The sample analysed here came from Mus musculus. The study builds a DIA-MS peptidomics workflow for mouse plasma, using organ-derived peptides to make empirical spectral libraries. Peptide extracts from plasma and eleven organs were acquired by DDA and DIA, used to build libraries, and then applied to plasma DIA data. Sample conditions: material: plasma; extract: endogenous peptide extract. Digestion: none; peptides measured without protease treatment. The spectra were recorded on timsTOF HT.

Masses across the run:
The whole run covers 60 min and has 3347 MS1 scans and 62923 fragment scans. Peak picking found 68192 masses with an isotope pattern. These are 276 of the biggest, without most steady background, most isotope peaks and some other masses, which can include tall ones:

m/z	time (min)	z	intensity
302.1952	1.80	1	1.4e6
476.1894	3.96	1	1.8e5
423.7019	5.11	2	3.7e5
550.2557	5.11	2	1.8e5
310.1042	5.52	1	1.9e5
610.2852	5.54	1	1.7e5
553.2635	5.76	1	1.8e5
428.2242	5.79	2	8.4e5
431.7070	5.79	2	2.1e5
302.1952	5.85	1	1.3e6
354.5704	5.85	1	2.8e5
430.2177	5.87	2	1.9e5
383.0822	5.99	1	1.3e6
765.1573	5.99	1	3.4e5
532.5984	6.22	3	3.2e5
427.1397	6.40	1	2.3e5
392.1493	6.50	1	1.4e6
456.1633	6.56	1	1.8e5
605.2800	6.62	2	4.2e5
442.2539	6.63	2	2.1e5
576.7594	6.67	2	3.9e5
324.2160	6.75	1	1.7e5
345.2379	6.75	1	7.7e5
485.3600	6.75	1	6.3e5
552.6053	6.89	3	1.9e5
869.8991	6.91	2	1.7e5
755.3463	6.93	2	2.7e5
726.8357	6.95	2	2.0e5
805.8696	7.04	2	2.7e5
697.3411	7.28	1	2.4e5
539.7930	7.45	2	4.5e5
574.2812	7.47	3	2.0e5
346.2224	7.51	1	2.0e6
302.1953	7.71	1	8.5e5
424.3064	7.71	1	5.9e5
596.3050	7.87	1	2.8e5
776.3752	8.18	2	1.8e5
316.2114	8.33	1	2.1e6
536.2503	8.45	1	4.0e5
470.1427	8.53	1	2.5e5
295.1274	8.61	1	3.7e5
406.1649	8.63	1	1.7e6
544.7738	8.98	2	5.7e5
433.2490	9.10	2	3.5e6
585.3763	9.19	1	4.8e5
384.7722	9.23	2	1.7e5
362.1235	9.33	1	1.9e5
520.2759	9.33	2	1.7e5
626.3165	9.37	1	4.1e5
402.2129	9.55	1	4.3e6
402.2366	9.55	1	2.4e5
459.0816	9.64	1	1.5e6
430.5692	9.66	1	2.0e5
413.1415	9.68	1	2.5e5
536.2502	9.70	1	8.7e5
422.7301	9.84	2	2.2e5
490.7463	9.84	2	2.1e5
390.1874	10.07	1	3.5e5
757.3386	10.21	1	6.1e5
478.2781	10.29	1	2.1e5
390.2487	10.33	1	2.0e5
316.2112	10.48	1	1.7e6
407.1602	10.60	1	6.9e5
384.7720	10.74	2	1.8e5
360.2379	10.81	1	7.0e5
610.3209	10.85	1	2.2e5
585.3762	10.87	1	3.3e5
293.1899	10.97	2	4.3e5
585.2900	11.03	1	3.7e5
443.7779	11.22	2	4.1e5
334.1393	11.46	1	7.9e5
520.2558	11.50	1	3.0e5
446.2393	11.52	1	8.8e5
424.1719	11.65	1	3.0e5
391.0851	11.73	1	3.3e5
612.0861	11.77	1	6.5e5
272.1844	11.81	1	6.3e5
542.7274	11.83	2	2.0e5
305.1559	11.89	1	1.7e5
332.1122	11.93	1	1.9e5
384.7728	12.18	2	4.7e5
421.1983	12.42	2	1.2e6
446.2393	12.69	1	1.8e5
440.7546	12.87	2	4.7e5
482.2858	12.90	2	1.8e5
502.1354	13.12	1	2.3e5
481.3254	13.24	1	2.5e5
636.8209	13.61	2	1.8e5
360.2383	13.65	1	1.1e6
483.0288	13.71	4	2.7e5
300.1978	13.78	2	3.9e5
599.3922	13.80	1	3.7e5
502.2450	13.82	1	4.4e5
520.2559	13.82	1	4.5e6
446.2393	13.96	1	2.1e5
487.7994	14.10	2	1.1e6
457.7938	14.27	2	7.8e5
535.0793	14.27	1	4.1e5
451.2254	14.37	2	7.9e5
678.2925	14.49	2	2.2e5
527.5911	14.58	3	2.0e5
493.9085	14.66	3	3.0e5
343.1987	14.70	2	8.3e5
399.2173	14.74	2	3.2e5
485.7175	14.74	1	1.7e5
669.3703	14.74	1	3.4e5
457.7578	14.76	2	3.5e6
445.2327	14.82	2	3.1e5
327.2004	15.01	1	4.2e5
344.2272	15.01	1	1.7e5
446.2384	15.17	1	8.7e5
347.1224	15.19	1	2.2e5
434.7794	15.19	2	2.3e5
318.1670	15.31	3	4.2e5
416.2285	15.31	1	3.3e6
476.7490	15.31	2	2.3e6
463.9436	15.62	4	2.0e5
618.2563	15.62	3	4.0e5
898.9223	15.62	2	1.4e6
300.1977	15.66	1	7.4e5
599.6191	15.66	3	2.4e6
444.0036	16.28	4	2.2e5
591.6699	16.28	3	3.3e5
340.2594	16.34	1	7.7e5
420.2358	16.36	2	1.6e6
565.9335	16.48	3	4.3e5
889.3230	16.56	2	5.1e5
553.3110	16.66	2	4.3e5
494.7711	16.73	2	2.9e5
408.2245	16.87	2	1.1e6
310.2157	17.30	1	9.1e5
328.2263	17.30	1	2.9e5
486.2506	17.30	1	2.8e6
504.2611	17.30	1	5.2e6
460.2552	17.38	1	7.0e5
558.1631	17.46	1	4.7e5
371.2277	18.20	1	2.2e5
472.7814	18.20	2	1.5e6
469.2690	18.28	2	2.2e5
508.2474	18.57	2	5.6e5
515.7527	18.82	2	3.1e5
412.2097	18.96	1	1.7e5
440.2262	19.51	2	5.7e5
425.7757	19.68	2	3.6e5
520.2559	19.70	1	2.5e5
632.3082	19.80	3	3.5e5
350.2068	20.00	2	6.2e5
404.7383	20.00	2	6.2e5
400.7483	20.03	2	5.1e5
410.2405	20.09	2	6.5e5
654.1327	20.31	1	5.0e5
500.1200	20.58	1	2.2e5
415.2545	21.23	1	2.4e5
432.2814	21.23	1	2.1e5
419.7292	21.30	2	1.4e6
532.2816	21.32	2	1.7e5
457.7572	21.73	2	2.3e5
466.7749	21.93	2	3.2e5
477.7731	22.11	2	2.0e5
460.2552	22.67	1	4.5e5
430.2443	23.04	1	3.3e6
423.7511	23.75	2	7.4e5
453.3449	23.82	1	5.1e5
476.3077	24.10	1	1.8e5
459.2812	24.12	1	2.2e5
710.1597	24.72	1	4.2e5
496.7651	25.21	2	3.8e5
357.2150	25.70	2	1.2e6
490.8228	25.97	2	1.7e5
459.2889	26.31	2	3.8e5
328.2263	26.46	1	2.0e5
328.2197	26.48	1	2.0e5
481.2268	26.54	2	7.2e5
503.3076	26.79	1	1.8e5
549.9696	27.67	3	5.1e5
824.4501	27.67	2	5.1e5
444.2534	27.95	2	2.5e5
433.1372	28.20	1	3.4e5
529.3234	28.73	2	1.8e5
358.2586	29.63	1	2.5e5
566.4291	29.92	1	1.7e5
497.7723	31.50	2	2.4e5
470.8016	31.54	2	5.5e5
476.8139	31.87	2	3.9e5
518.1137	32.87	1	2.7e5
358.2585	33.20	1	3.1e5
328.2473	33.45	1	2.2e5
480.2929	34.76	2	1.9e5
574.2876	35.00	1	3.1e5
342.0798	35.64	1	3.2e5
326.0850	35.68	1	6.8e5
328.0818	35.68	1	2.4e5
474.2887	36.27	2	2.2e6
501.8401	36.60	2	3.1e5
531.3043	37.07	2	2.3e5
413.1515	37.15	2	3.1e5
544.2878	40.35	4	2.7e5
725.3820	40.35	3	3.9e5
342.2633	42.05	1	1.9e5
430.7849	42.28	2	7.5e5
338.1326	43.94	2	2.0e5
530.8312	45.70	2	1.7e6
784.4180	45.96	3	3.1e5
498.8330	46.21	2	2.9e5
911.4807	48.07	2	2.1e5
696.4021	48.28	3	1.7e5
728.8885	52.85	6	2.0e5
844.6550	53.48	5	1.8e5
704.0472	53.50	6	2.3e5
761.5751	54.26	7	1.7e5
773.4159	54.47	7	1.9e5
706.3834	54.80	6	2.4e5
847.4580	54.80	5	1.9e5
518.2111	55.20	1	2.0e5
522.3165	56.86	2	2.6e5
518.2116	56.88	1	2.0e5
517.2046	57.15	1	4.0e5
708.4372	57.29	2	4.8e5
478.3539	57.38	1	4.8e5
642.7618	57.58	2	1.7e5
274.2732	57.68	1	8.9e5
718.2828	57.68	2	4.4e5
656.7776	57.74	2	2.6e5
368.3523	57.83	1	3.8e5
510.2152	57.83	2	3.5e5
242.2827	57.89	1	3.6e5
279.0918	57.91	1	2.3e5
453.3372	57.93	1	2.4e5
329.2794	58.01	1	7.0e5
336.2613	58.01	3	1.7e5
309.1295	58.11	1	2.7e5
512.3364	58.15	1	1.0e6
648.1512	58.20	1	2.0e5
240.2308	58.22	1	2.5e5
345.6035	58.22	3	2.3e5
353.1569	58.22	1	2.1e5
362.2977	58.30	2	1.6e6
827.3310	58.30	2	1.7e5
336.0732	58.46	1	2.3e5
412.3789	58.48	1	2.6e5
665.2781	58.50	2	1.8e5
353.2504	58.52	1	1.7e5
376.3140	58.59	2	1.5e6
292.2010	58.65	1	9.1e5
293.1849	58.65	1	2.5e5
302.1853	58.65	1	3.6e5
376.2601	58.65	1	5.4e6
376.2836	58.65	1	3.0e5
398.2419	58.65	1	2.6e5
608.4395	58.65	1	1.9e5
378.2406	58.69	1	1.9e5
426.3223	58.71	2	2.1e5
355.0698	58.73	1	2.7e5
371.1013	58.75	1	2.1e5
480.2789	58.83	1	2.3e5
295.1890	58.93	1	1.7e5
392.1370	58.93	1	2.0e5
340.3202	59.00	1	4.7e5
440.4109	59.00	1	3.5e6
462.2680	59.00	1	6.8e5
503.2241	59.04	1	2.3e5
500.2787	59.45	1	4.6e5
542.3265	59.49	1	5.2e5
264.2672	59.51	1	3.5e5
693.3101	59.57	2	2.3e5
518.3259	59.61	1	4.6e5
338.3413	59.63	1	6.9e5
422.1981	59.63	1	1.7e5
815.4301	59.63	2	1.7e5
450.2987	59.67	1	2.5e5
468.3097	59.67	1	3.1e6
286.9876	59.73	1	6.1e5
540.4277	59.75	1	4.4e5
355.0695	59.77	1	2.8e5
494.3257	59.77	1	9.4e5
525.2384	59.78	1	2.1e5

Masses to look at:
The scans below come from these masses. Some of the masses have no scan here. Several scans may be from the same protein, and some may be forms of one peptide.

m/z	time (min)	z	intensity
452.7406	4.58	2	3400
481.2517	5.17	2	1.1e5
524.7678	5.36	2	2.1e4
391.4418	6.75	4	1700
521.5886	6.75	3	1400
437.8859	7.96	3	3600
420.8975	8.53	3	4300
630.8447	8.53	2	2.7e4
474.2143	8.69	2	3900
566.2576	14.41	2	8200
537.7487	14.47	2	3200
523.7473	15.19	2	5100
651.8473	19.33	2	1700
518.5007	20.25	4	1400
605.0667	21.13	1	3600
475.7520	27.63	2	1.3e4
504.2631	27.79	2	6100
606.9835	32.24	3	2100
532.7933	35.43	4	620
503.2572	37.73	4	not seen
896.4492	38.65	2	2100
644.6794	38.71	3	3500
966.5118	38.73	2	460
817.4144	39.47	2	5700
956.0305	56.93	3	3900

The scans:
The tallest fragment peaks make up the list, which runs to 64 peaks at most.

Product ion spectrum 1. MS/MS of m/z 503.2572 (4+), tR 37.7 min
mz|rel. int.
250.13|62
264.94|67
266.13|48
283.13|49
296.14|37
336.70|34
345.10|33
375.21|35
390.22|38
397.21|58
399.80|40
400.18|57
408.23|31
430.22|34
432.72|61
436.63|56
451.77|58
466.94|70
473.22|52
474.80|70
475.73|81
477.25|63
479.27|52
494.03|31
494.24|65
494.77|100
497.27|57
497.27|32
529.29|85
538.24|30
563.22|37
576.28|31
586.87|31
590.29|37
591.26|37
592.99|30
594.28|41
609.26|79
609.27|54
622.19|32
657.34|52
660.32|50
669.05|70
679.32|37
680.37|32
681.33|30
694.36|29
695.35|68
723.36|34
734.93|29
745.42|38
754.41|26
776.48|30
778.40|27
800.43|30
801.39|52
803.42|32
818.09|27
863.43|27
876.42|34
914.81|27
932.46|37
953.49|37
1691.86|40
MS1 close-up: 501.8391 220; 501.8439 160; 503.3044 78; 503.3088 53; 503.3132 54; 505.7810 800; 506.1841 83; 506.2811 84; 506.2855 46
Peaks accounted for: 477.25 y4 | 679.32 y6 | 863.43 y8 | 475.73 y9^2 | 430.22 y13^3 | 266.13 b3 | 494.24 b5 | 609.26 b6 | 876.42 b9 | 932.46 y9-H2O | 591.26 b6-H2O | 801.39 b8-H2O | 657.34 b14-H2O^2 | 497.27 int PGALSA
Proposed peptides: {"AGHLDDLPGALSALSDLHAH": "fairly high"}

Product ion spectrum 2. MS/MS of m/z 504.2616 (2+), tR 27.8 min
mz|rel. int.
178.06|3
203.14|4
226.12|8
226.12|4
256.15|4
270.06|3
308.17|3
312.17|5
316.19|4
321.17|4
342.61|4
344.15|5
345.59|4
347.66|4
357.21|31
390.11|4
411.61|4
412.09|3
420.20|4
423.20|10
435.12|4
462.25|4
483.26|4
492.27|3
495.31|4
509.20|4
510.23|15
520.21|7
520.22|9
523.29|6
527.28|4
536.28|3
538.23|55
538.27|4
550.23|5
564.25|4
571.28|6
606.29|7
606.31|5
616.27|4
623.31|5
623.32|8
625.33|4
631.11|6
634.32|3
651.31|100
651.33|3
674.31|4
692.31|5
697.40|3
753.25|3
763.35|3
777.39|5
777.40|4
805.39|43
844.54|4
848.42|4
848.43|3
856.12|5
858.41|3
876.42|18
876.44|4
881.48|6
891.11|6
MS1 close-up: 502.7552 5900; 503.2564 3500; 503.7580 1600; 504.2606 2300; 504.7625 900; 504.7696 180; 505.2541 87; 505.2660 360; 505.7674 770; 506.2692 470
Peaks accounted for: 203.14 y2 | 357.21 y4 | 308.17 b3 | 423.20 b4 | 538.23 b5 | 651.31 b6 | 805.39 b8 | 876.42 b9 | 520.21 b5-H2O | 858.41 b9-H2O | 510.23 a5 | 777.39 a8 | 848.43 a9
Proposed peptides: {"GHLDDLPGAL": "fairly high"}

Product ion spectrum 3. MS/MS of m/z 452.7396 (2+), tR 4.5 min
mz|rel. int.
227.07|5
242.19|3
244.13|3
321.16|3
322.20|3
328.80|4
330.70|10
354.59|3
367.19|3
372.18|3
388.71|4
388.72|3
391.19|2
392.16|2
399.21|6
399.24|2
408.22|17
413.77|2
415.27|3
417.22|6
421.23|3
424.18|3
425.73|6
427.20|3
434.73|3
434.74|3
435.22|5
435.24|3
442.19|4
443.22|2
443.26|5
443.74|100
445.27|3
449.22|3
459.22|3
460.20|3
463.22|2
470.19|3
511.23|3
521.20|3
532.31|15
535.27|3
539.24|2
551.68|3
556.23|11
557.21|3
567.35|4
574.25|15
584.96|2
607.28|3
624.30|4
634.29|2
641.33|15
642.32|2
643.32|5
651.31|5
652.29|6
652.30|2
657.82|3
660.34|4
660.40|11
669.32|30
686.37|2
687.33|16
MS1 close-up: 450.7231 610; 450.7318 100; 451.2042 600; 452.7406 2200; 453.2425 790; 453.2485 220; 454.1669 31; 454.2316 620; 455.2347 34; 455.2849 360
Peaks accounted for: 445.27 y4 | 532.31 y5 | 660.40 y6 | 330.70 y6^2 | 460.20 b4 | 574.25 b5 | 687.33 b6 | 408.22 b7^2 | 322.20 y6-NH3^2 | 227.07 b2-H2O | 442.19 b4-H2O | 556.23 b5-H2O | 557.21 b5-NH3 | 669.32 b6-H2O | 399.21 b7-H2O^2 | 443.74 precursor-H2O^2 | 242.19 int IK
Proposed peptides: {"EDKSNIKA": "high"}

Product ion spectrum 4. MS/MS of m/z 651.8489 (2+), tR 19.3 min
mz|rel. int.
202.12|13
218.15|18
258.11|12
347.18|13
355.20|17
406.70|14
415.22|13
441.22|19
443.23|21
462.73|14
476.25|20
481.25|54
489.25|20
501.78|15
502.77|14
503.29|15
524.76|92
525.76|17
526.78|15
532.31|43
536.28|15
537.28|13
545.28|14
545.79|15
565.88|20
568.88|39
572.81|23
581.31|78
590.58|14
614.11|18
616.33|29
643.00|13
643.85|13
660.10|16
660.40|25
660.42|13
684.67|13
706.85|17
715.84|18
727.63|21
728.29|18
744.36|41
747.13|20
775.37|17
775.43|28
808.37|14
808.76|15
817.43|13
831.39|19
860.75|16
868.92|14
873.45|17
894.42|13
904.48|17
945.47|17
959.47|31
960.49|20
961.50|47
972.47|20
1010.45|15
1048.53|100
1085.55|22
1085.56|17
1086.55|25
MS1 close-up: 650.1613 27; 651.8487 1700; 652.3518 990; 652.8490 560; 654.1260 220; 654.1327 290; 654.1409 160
Compared with scan 3, the neutral mass is about 398.22 Da heavier. Recurring here: scan 3's y5 and y6. Shifted by that mass: that scan's b5 to 972.47 (b9 here), b6 to 1085.55 (b10 here).
Peaks accounted for: 218.15 y2 | 532.31 y5 | 660.40 y6 | 775.43 y7 | 904.48 y8 | 961.50 y9 | 481.25 y9^2 | 1048.53 y10 | 524.76 y10^2 | 581.31 y11^2 | 972.47 b9 | 1085.55 b10 | 572.81 y11-NH3^2 | 1086.55 b10 13C
Proposed peptides: {"[Acetyl]-VLSGEDKSNIKA": "high"}

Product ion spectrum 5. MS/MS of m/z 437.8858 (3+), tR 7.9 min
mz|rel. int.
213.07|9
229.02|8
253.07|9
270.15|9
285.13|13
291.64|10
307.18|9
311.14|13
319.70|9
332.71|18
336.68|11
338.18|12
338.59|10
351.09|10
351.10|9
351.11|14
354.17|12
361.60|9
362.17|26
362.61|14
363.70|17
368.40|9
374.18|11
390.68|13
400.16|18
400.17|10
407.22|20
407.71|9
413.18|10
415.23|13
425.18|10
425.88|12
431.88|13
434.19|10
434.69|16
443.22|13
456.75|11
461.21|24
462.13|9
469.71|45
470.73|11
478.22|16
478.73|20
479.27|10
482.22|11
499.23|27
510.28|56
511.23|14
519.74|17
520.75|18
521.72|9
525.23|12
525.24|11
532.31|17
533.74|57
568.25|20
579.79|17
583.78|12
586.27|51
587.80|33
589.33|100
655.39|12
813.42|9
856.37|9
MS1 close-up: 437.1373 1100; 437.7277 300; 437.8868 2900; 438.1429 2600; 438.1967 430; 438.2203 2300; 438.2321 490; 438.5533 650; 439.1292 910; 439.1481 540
Peaks accounted for: 532.31 y5 | 589.33 y6 | 363.70 y7^2 | 813.42 y8 | 407.22 y8^2 | 456.75 y9^2 | 587.80 y11^2 | 285.13 b2 | 400.16 b3 | 499.23 b4 | 586.27 b5 | 362.17 b6^2 | 390.68 b7^2 | 434.19 b8^2 | 469.71 b9^2 | 533.74 b10^2 | 568.25 b5-H2O | 425.18 b8-H2O^2 | 525.23 b10-NH3^2 | 431.88 precursor-H2O^3
Proposed peptides: {"HFDVSHGSAQVK": "high"}

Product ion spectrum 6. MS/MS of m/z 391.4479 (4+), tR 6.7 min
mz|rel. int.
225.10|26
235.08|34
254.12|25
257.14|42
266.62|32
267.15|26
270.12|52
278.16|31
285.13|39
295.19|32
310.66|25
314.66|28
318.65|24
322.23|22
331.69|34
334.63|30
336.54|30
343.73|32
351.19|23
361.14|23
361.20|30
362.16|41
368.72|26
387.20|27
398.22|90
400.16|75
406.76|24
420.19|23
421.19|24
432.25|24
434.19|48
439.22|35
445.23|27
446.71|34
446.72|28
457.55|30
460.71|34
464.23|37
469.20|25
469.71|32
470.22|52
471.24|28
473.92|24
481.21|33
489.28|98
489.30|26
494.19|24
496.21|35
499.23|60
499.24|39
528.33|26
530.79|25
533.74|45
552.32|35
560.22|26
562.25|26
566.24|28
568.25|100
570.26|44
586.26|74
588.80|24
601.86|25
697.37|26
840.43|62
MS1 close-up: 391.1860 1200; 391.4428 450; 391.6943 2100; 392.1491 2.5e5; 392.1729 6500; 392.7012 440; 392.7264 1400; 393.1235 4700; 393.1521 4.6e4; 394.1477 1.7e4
Relative to scan 5, this peptide measures about 251.13 Da heavier. Recurring here: scan 5's b2, b3, b4, b5, b6^2, b8^2, b9^2 and b10^2.
Peaks accounted for: 270.12 y3 | 398.22 y4 | 840.43 y9 | 285.13 b2 | 400.16 b3 | 499.23 b4 | 586.26 b5 | 362.16 b6^2 | 434.19 b8^2 | 469.71 b9^2 | 533.74 b10^2 | 481.21 b4-H2O | 568.25 b5-H2O | 257.14 a2
Proposed peptides: {"HFDVSHGSAQVKGHG": "fairly high"}

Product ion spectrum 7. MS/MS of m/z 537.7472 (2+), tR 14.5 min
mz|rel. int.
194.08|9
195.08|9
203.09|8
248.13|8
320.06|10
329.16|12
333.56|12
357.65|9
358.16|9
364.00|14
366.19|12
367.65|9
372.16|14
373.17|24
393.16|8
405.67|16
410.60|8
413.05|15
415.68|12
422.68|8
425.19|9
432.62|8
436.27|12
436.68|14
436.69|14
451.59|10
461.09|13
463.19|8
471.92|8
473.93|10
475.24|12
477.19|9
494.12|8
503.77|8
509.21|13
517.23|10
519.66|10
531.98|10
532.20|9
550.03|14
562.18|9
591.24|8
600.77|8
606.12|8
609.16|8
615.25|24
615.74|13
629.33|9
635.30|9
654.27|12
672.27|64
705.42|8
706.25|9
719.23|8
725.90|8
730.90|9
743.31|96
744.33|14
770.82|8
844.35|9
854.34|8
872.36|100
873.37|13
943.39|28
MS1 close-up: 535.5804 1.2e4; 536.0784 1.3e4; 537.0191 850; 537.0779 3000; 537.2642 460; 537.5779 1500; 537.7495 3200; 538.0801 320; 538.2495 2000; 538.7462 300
Peaks accounted for: 195.08 b2 | 615.25 b6 | 672.27 b7 | 743.31 b8 | 372.16 b8^2 | 872.36 b9 | 436.68 b9^2 | 943.39 b10 | 654.27 b7-H2O | 854.34 b9-H2O | 463.19 b10-H2O^2
Proposed peptides: {"GHGAEYGAEAL": "high"}

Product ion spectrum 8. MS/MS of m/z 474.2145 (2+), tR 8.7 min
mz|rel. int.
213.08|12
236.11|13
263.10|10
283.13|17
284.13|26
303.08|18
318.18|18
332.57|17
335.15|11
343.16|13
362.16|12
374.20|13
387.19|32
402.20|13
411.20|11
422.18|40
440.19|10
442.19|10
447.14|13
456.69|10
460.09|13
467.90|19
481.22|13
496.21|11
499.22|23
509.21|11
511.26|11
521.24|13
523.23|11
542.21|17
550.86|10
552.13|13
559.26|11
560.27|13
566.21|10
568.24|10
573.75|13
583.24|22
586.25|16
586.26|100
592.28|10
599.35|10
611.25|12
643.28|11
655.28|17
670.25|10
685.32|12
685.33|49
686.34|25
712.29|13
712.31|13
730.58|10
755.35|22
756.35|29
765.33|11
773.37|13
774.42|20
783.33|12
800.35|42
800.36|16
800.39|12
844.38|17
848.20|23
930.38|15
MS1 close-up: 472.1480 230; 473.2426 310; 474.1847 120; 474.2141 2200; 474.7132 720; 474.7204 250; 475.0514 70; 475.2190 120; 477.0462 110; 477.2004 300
Peaks accounted for: 362.16 y4 | 499.22 y5 | 685.33 y7 | 343.16 y7^2 | 800.35 y8 | 263.10 b2 | 586.26 b5 | 643.28 b6 | 568.24 y6-H2O | 712.31 b7-H2O | 783.33 b8-H2O
Proposed peptides: {"FDVSHGSAQ": "high"}

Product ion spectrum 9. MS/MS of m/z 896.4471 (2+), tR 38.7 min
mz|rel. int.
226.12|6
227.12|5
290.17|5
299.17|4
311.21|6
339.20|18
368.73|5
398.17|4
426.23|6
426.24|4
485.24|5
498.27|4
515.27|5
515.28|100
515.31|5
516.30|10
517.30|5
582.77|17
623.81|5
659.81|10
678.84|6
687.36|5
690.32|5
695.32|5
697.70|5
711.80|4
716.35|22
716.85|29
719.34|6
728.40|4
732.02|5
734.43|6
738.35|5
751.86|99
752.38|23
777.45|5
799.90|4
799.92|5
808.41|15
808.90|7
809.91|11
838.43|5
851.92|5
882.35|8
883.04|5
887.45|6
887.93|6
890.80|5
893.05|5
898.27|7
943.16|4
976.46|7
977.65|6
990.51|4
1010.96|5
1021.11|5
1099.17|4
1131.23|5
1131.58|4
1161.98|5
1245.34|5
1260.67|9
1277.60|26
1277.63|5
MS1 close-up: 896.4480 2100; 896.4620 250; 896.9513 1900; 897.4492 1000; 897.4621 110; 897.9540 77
Peaks accounted for: 290.17 y3 | 515.28 y6 | 485.24 b5 | 582.77 b12^2 | 1277.60 b13 | 716.35 b15^2 | 751.86 b16^2 | 808.41 b17^2 | 851.92 b18^2 | 678.84 b14-H2O^2 | 887.45 precursor-H2O^2 | 887.93 precursor-NH3^2 | 226.12 int PGA | 339.20 int LPGA | 426.24 int PGALS | 716.85 b15^2 13C
Proposed peptides: {"DALANAAGHLDDLPGALSA": "fairly high"}

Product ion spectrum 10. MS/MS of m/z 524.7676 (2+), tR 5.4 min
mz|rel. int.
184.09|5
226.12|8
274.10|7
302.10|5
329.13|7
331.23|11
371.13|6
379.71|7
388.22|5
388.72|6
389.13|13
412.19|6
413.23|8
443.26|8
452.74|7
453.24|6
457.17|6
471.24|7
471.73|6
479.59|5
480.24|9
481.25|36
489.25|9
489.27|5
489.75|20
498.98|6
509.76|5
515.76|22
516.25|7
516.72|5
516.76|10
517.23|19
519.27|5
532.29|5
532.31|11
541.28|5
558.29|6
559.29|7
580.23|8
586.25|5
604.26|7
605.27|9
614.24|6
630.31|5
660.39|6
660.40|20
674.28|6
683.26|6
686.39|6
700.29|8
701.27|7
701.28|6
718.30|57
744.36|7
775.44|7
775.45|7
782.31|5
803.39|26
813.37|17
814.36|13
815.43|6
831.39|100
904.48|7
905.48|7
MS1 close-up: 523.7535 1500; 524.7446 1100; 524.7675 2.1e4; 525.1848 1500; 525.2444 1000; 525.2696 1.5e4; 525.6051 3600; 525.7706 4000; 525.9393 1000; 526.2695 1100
Compared with scan 3, this peptide measures about 144.06 Da heavier. The peaks in common include that scan's y5 and y6. Moved by the same mass, divided by the ion's charge: scan 3's b4 to 604.26 (b6 here), b5 to 718.30 (b7 here), b6 to 831.39 (b8 here), b7^2 to 480.24 (b9^2 here).
Peaks accounted for: 331.23 y3 | 532.31 y5 | 660.40 y6 | 775.44 y7 | 388.22 y7^2 | 904.48 y8 | 452.74 y8^2 | 481.25 y9^2 | 274.10 b3 | 389.13 b4 | 517.23 b5 | 604.26 b6 | 718.30 b7 | 831.39 b8 | 480.24 b9^2 | 379.71 y7-NH3^2 | 586.25 b6-H2O | 700.29 b7-H2O | 701.27 b7-NH3 | 813.37 b8-H2O | 814.36 b8-NH3 | 471.24 b9-H2O^2 | 471.73 b9-NH3^2 | 803.39 a8 | 515.76 precursor-H2O^2 | 516.25 precursor-NH3^2 | 302.10 int GED | 443.26 int KSNI | 905.48 y8 13C
Proposed peptides: {"SGEDKSNIKA": "high"}

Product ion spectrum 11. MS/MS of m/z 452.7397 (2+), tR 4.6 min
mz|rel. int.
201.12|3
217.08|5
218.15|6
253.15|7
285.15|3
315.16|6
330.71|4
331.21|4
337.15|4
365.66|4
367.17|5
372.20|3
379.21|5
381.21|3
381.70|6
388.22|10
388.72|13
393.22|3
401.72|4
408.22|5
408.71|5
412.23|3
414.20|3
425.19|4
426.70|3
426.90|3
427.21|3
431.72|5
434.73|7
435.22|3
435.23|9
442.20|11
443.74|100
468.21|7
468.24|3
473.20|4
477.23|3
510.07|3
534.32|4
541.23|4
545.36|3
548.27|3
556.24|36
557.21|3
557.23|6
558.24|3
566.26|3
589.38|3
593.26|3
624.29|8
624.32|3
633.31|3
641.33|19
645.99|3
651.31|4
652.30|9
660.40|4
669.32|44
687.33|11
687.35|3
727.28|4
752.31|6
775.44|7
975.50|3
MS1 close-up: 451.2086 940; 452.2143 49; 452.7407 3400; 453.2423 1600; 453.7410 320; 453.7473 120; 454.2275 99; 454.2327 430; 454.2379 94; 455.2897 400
The same precursor as scan 3 and at about the same time. Shared peaks include scan 3's b6, b7^2, y6 and y6^2.
Peaks accounted for: 218.15 y2 | 660.40 y6 | 330.71 y6^2 | 775.44 y7 | 388.22 y7^2 | 687.33 b6 | 408.22 b7^2 | 201.12 y2-NH3 | 442.20 b4-H2O | 556.24 b5-H2O | 557.23 b5-NH3 | 669.32 b6-H2O | 217.08 a2 | 443.74 precursor-H2O^2
Proposed peptides: {"EDKSNIKA": "fairly high"}

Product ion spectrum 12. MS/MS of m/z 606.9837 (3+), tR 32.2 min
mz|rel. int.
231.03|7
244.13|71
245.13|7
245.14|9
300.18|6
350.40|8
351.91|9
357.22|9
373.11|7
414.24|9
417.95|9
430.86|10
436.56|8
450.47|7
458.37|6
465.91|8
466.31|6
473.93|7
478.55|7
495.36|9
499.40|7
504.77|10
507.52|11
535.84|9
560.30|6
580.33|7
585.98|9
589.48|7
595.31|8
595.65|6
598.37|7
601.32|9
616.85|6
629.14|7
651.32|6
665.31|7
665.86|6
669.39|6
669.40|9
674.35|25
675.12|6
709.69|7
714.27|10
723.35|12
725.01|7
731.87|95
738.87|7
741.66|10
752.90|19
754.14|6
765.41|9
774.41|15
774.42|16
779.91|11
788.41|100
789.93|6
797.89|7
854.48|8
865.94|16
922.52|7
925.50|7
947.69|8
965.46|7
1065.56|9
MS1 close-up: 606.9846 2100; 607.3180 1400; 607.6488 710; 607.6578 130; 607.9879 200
Peaks accounted for: 244.13 y3 | 357.22 y4 | 965.46 y10 | 414.24 b4 | 598.37 b6 | 669.39 b7 | 854.48 b9 | 925.50 b10 | 560.30 b12^2 | 616.85 b13^2 | 674.35 b14^2 | 731.87 b15^2 | 788.41 b16^2 | 723.35 b15-NH3^2 | 779.91 b16-NH3^2
Proposed peptides: {"KVADALANAAGHLDDLPGA": "high"}

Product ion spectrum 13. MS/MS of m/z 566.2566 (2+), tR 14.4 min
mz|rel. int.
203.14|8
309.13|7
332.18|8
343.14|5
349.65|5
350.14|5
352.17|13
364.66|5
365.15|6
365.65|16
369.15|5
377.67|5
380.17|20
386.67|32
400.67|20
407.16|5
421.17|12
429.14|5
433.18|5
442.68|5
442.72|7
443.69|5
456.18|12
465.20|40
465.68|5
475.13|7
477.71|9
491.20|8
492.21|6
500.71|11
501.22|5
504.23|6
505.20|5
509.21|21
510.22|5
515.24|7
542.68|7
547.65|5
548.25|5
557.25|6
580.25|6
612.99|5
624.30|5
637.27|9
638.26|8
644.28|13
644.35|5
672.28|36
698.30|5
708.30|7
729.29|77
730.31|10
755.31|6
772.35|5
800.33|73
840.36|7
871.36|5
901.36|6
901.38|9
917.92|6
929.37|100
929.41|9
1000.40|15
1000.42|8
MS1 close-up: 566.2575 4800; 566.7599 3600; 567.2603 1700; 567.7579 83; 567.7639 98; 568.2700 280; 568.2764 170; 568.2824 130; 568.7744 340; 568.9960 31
Relative to scan 7, the neutral mass is about 57.02 Da heavier. Moved by the same mass, divided by the ion's charge: that scan's b6 to 672.28 (b7 here), b7 to 729.29 (b8 here), b8 to 800.33 (b9 here), b8^2 to 400.67 (b9^2 here), b9 to 929.37 (b10 here).
Peaks accounted for: 203.14 y2 | 332.18 y3 | 309.13 b4 | 380.17 b5 | 509.21 b6 | 672.28 b7 | 729.29 b8 | 365.15 b8^2 | 800.33 b9 | 400.67 b9^2 | 929.37 b10 | 465.20 b10^2 | 1000.42 b11 | 500.71 b11^2 | 491.20 b6-H2O | 456.18 b10-H2O^2 | 352.17 a5 | 644.28 a7 | 901.38 a10 | 557.25 precursor-H2O^2 | 421.17 int GAEY
Proposed peptides: {"GGHGAEYGAEAL": "high"}

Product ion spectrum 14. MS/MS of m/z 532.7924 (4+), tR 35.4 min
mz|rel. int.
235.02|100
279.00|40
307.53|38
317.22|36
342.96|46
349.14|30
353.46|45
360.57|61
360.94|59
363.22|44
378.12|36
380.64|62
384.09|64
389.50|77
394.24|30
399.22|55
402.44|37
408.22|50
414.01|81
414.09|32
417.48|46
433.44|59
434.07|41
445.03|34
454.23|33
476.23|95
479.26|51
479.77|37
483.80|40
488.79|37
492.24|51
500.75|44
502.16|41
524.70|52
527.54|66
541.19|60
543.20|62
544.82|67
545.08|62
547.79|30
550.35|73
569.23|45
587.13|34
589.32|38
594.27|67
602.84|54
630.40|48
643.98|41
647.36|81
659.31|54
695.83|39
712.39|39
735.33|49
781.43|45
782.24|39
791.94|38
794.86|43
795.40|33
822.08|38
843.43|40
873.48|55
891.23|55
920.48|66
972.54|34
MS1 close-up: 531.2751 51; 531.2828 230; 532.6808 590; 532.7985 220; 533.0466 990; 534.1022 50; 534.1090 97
Peaks accounted for: 630.40 y5 | 544.82 y9^2 | 781.43 y14^2 | 454.23 b5 | 479.77 y8-NH3^2
Proposed peptides: {"DLPGALSALSDLHAHKLRVD": "fairly high"}

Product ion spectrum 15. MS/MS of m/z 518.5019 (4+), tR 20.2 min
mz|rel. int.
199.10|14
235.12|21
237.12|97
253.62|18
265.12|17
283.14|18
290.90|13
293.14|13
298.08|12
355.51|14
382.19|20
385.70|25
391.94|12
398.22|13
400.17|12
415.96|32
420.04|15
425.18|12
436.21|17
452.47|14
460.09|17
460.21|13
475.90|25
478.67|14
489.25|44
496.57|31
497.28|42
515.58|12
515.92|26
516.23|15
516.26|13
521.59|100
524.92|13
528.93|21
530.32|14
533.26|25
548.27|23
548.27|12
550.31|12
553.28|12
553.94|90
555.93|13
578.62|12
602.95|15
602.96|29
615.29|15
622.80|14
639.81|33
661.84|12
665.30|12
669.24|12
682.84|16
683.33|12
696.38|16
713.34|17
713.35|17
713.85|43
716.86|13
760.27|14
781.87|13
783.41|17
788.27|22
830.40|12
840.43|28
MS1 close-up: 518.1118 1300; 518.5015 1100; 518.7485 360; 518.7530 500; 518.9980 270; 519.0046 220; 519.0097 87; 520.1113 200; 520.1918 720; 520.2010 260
Peaks accounted for: 398.22 y4 | 497.28 y5 | 696.38 y7 | 783.41 y8 | 840.43 y9 | 489.25 y10^2 | 355.51 y11^3 | 639.81 y13^2 | 713.35 y14^2 | 475.90 y14^3 | 781.87 y15^2 | 521.59 y15^3 | 830.40 y16^2 | 553.94 y16^3 | 602.96 y17^3 | 452.47 y17^4 | 265.12 b2 | 237.12 a2 | 235.12 int PH
Proposed peptides: {"TYFPHFDVSHGSAQVKGHG": "high"}

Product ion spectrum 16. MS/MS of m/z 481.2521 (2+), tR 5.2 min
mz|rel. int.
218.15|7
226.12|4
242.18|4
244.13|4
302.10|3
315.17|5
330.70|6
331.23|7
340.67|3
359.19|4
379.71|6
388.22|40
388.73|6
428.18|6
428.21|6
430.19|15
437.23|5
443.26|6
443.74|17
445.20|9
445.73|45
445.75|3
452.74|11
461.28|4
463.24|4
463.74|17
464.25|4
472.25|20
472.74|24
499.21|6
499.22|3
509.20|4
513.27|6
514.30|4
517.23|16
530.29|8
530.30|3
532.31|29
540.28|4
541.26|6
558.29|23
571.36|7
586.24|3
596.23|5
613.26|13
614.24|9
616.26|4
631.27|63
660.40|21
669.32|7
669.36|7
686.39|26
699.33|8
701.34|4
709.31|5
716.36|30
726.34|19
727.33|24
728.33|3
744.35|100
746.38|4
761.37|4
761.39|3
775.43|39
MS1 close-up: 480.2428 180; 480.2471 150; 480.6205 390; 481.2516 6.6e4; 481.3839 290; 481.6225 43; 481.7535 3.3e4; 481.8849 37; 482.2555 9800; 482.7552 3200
Relative to scan 11, the neutral mass is about 57.02 Da heavier. The peaks in common include that scan's y2, y6, y6^2, y7 and y7^2. Shifted by that mass: scan 11's b6 to 744.35 (b7 here).
Peaks accounted for: 218.15 y2 | 331.23 y3 | 532.31 y5 | 660.40 y6 | 330.70 y6^2 | 775.43 y7 | 388.22 y7^2 | 452.74 y8^2 | 302.10 b3 | 430.19 b4 | 517.23 b5 | 631.27 b6 | 744.35 b7 | 514.30 y5-H2O | 379.71 y7-NH3^2 | 443.74 y8-H2O^2 | 499.21 b5-H2O | 613.26 b6-H2O | 614.24 b6-NH3 | 726.34 b7-H2O | 727.33 b7-NH3 | 428.21 b8-NH3^2 | 716.36 a7 | 472.25 precursor-H2O^2 | 472.74 precursor-NH3^2 | 315.17 int SNI | 443.26 int KSNI | 445.20 int DKSN
Proposed peptides: {"GEDKSNIKA": "high"}

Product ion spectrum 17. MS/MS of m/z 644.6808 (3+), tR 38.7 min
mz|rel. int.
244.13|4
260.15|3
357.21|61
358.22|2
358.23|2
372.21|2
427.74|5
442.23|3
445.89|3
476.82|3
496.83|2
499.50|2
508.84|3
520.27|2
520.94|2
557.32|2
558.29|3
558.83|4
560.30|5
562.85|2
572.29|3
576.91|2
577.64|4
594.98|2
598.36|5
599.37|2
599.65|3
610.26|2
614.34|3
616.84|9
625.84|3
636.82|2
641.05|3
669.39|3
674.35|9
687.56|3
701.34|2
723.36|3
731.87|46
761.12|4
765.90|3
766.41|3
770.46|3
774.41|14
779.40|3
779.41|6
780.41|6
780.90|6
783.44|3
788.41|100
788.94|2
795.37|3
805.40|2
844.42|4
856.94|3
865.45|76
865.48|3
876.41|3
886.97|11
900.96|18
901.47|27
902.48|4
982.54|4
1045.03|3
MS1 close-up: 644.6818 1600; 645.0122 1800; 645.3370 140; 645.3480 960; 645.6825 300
Relative to scan 12, the neutral mass is about 113.09 Da heavier. The peaks in common include scan 12's b6, b7, b12^2, b13^2, b14^2, b15^2 and b16^2. Moved by the same mass: that scan's y3 to 357.21 (y4 here).
Peaks accounted for: 357.21 y4 | 598.36 b6 | 669.39 b7 | 783.44 b8 | 427.74 b9^2 | 982.54 b11 | 560.30 b12^2 | 616.84 b13^2 | 674.35 b14^2 | 731.87 b15^2 | 788.41 b16^2 | 865.45 b18^2 | 900.96 b19^2 | 844.42 y18-NH3^2 | 766.41 b8-NH3 | 779.40 b16-H2O^2 | 856.94 b18-NH3^2 | 901.47 b19^2 13C
Proposed peptides: {"KVADALANAAGHLDDLPGAL": "high"}

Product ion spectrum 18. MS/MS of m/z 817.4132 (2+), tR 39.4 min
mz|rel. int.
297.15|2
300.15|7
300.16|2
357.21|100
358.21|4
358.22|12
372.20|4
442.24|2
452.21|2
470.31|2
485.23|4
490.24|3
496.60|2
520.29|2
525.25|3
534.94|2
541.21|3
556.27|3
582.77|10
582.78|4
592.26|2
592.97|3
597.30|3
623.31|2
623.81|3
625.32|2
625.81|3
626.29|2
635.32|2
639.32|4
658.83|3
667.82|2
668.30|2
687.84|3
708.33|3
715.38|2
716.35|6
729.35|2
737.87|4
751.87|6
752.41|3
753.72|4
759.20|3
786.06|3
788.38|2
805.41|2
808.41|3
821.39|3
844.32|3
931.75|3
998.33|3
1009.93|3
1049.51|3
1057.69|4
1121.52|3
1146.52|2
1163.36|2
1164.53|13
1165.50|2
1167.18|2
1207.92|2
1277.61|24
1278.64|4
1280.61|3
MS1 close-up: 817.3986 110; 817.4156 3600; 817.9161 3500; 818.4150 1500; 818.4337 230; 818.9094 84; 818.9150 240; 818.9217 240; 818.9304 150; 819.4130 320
Compared with scan 9, the neutral mass is about 158.07 Da lighter. Recurring here: that scan's b5, b12^2, b13, b15^2 and b16^2. Moved by the same mass: scan 9's y6 to 357.21 (y4 here).
Peaks accounted for: 357.21 y4 | 300.15 b3 | 485.23 b5 | 556.27 b6 | 821.39 b9 | 1049.51 b11 | 525.25 b11^2 | 1164.53 b12 | 582.77 b12^2 | 1277.61 b13 | 639.32 b13^2 | 687.84 b14^2 | 716.35 b15^2 | 751.87 b16^2 | 623.31 y13-H2O^2 | 623.81 y13-NH3^2 | 658.83 y14-H2O^2 | 715.38 y15-H2O^2 | 1146.52 b12-H2O | 808.41 precursor-H2O^2
Proposed peptides: {"DALANAAGHLDDLPGAL": "high"}

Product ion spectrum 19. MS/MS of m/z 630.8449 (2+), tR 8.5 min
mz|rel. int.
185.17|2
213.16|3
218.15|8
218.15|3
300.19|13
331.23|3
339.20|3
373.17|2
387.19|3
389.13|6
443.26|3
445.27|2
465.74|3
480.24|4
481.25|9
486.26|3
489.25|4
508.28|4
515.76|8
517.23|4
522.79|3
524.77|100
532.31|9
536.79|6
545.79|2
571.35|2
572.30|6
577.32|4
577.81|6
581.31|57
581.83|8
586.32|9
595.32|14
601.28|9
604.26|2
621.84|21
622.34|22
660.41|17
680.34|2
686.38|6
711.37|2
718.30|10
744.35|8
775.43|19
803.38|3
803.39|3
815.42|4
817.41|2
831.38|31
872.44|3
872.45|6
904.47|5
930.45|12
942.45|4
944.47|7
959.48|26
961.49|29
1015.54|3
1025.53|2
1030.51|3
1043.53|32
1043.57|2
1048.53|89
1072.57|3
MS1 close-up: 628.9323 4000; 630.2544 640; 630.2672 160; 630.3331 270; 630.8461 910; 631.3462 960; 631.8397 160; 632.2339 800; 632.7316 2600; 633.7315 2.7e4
Against scan 4, this peptide measures about 42.01 Da lighter. Recurring here: scan 4's y6, y7, y8, y9, y9^2, y10, y10^2 and y11^2. Moved by the same mass: that scan's b9 to 930.45, b10 to 1043.53.
Peaks accounted for: 218.15 y2 | 331.23 y3 | 445.27 y4 | 532.31 y5 | 660.41 y6 | 775.43 y7 | 904.47 y8 | 961.49 y9 | 481.25 y9^2 | 1048.53 y10 | 524.77 y10^2 | 581.31 y11^2 | 213.16 b2 | 300.19 b3 | 486.26 b5 | 601.28 b6 | 930.45 b9 | 465.74 b9^2 | 1043.53 b10 | 586.32 b11^2 | 944.47 y9-NH3 | 1030.51 y10-H2O | 515.76 y10-H2O^2 | 572.30 y11-H2O^2 | 339.20 b4-H2O | 711.37 b7-H2O | 1025.53 b10-H2O | 577.32 b11-H2O^2 | 577.81 b11-NH3^2 | 185.17 a2 | 1015.54 a10 | 621.84 precursor-H2O^2 | 622.34 precursor-NH3^2 | 373.17 int EDK | 387.19 int LSGE | 389.13 int SGED | 443.26 int KSNI
Proposed peptides: {"VLSGEDKSNIKA": "high"}

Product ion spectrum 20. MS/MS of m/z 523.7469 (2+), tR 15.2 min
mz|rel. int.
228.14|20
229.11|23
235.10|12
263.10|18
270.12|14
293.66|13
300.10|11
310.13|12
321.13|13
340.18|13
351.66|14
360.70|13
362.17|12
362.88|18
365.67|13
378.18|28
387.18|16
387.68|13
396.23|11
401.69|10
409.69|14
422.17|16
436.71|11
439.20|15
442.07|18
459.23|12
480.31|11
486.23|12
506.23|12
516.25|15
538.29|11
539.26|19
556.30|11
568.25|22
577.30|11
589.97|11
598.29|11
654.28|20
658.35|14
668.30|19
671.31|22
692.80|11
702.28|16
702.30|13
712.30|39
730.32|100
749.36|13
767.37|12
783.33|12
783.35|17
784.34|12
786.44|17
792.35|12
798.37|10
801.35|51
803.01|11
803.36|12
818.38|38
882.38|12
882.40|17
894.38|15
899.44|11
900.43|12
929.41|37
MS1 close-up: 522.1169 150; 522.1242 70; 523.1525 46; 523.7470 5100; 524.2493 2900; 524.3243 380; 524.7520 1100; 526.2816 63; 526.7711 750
Peaks accounted for: 598.29 y6 | 899.44 y9 | 263.10 b2 | 362.17 b3 | 730.32 b7 | 801.35 b8 | 929.41 b9 | 229.11 y2-NH3 | 387.18 y4-NH3 | 668.30 y7-NH3 | 767.37 y8-NH3 | 882.40 y9-NH3 | 568.25 b5-H2O | 712.30 b7-H2O | 783.35 b8-H2O | 439.20 int DVSH
Proposed peptides: {"FDVSHGSAQV": "high"}

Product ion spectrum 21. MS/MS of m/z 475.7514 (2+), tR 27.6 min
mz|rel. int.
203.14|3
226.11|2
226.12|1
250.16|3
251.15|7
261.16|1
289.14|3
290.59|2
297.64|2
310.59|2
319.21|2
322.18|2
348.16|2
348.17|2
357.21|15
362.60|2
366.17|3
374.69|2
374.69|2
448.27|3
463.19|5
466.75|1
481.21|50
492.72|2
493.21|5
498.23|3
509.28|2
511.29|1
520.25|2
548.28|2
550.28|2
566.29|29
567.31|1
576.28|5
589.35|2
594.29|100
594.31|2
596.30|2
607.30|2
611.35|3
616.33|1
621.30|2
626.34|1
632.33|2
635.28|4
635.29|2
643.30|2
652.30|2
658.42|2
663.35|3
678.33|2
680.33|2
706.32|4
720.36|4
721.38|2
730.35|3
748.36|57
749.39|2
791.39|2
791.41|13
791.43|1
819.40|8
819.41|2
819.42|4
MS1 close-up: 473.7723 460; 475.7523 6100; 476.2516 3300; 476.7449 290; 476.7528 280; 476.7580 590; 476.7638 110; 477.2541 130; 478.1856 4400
Compared with scan 2, the neutral mass is about 57.02 Da lighter. Shared peaks include that scan's y2 and y4. Moved by the same mass: that scan's b3 to 251.15 (b2 here), b4 to 366.17 (b3 here), b5 to 481.21 (b4 here), b6 to 594.29 (b5 here), b8 to 748.36 (b7 here).
Peaks accounted for: 203.14 y2 | 357.21 y4 | 251.15 b2 | 366.17 b3 | 481.21 b4 | 594.29 b5 | 297.64 b5^2 | 748.36 b7 | 374.69 b7^2 | 819.40 b8 | 567.31 y6-H2O | 348.17 b3-H2O | 463.19 b4-H2O | 576.28 b5-H2O | 730.35 b7-H2O | 566.29 a5 | 720.36 a7 | 791.41 a8 | 466.75 precursor-H2O^2
Proposed peptides: {"HLDDLPGAL": "high"}

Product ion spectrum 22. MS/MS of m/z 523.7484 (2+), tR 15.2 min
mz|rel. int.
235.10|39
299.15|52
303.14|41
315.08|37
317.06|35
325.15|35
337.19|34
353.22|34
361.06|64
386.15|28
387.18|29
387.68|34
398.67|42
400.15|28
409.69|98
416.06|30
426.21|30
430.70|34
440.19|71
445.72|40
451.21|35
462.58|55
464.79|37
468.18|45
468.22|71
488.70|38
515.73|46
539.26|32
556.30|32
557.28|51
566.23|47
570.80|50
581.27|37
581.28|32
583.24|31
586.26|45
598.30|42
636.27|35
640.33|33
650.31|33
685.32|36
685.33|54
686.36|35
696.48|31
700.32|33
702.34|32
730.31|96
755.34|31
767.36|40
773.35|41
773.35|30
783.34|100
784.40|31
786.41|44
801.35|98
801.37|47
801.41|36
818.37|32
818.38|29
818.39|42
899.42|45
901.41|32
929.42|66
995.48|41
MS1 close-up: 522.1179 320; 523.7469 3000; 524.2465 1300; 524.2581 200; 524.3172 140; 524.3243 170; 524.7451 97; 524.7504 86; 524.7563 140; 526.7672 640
Same precursor as scan 20 and at about the same time. Shared peaks include that scan's b7, b8, b9, y6 and y9.
Peaks accounted for: 598.30 y6 | 685.33 y7 | 784.40 y8 | 899.42 y9 | 586.26 b5 | 730.31 b7 | 801.35 b8 | 929.42 b9 | 581.27 y6-NH3 | 767.36 y8-NH3 | 783.34 b8-H2O | 235.10 a2 | 901.41 a9
Proposed peptides: {"FDVSHGSAQV": "high"}

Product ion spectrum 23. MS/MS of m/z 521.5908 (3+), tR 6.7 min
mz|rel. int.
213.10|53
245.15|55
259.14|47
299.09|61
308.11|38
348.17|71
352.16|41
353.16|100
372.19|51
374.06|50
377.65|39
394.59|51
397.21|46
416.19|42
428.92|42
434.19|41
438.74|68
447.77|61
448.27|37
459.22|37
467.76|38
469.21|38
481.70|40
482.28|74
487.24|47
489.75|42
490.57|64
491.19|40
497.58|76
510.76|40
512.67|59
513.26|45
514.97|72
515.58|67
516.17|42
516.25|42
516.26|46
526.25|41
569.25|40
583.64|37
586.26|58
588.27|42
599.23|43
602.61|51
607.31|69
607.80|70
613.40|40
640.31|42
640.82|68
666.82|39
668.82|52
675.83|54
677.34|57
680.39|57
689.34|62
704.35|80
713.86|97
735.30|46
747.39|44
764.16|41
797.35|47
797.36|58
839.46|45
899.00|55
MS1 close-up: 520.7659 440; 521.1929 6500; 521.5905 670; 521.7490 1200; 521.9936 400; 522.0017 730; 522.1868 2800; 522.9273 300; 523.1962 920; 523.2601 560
Peaks accounted for: 213.10 y2 | 586.26 b5 | 434.19 b8^2 | 675.83 b13^2 | 704.35 y14-H2O^2 | 353.16 b6-H2O^2 | 666.82 b13-H2O^2 | 515.58 precursor-H2O^3
Proposed peptides: {"HFDVSHGSAQVKGHG": "low"}

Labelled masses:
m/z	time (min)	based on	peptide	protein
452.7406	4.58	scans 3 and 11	EDKSNIKA	Hba (or a close relative)
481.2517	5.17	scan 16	GEDKSNIKA	Hba (or a close relative)
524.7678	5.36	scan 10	SGEDKSNIKA	Hba (or a close relative)
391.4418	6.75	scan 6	HFDVSHGSAQVKGHG	Hba (or a close relative)
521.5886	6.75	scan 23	HFDVSHGSAQVKGHG (uncertain)	Hba (or a close relative), if the peptide is right
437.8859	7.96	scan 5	HFDVSHGSAQVK	Hba (or a close relative)
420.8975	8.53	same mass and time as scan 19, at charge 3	VLSGEDKSNIKA	Hba (or a close relative)
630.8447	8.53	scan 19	VLSGEDKSNIKA	Hba (or a close relative)
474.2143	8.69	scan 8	FDVSHGSAQ	Hba (or a close relative)
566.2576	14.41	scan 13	GGHGAEYGAEAL	Hba (or a close relative)
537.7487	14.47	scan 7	GHGAEYGAEAL	Hba (or a close relative)
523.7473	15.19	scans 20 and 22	FDVSHGSAQV	Hba (or a close relative)
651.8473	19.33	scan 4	[Acetyl]-VLSGEDKSNIKA	Hba (or a close relative)
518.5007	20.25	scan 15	TYFPHFDVSHGSAQVKGHG	Hba (or a close relative)
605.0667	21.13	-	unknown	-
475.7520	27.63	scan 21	HLDDLPGAL	Hba (or a close relative)
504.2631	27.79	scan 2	GHLDDLPGAL	Hba (or a close relative)
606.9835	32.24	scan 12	KVADALANAAGHLDDLPGA	a variant or close relative of Hba
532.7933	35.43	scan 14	DLPGALSALSDLHAHKLRVD	Hba (or a close relative)
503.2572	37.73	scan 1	AGHLDDLPGALSALSDLHAH	Hba (or a close relative)
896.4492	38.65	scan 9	DALANAAGHLDDLPGALSA	a variant or close relative of Hba
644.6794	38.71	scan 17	KVADALANAAGHLDDLPGAL	a variant or close relative of Hba
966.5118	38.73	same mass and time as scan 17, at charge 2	KVADALANAAGHLDDLPGAL	a variant or close relative of Hba
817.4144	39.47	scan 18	DALANAAGHLDDLPGAL	a variant or close relative of Hba
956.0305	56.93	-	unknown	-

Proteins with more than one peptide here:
- Scans 1, 2, 3, 4, 5, 6, 7, 8, 9, 10, 11, 12, 13, 14, 15, 16, 17, 18, 19, 20, 21 and 22: 19 peptides of Hemoglobin subunit alpha (Hba, P01942) or of its close relatives. Scan 23 may belong here too.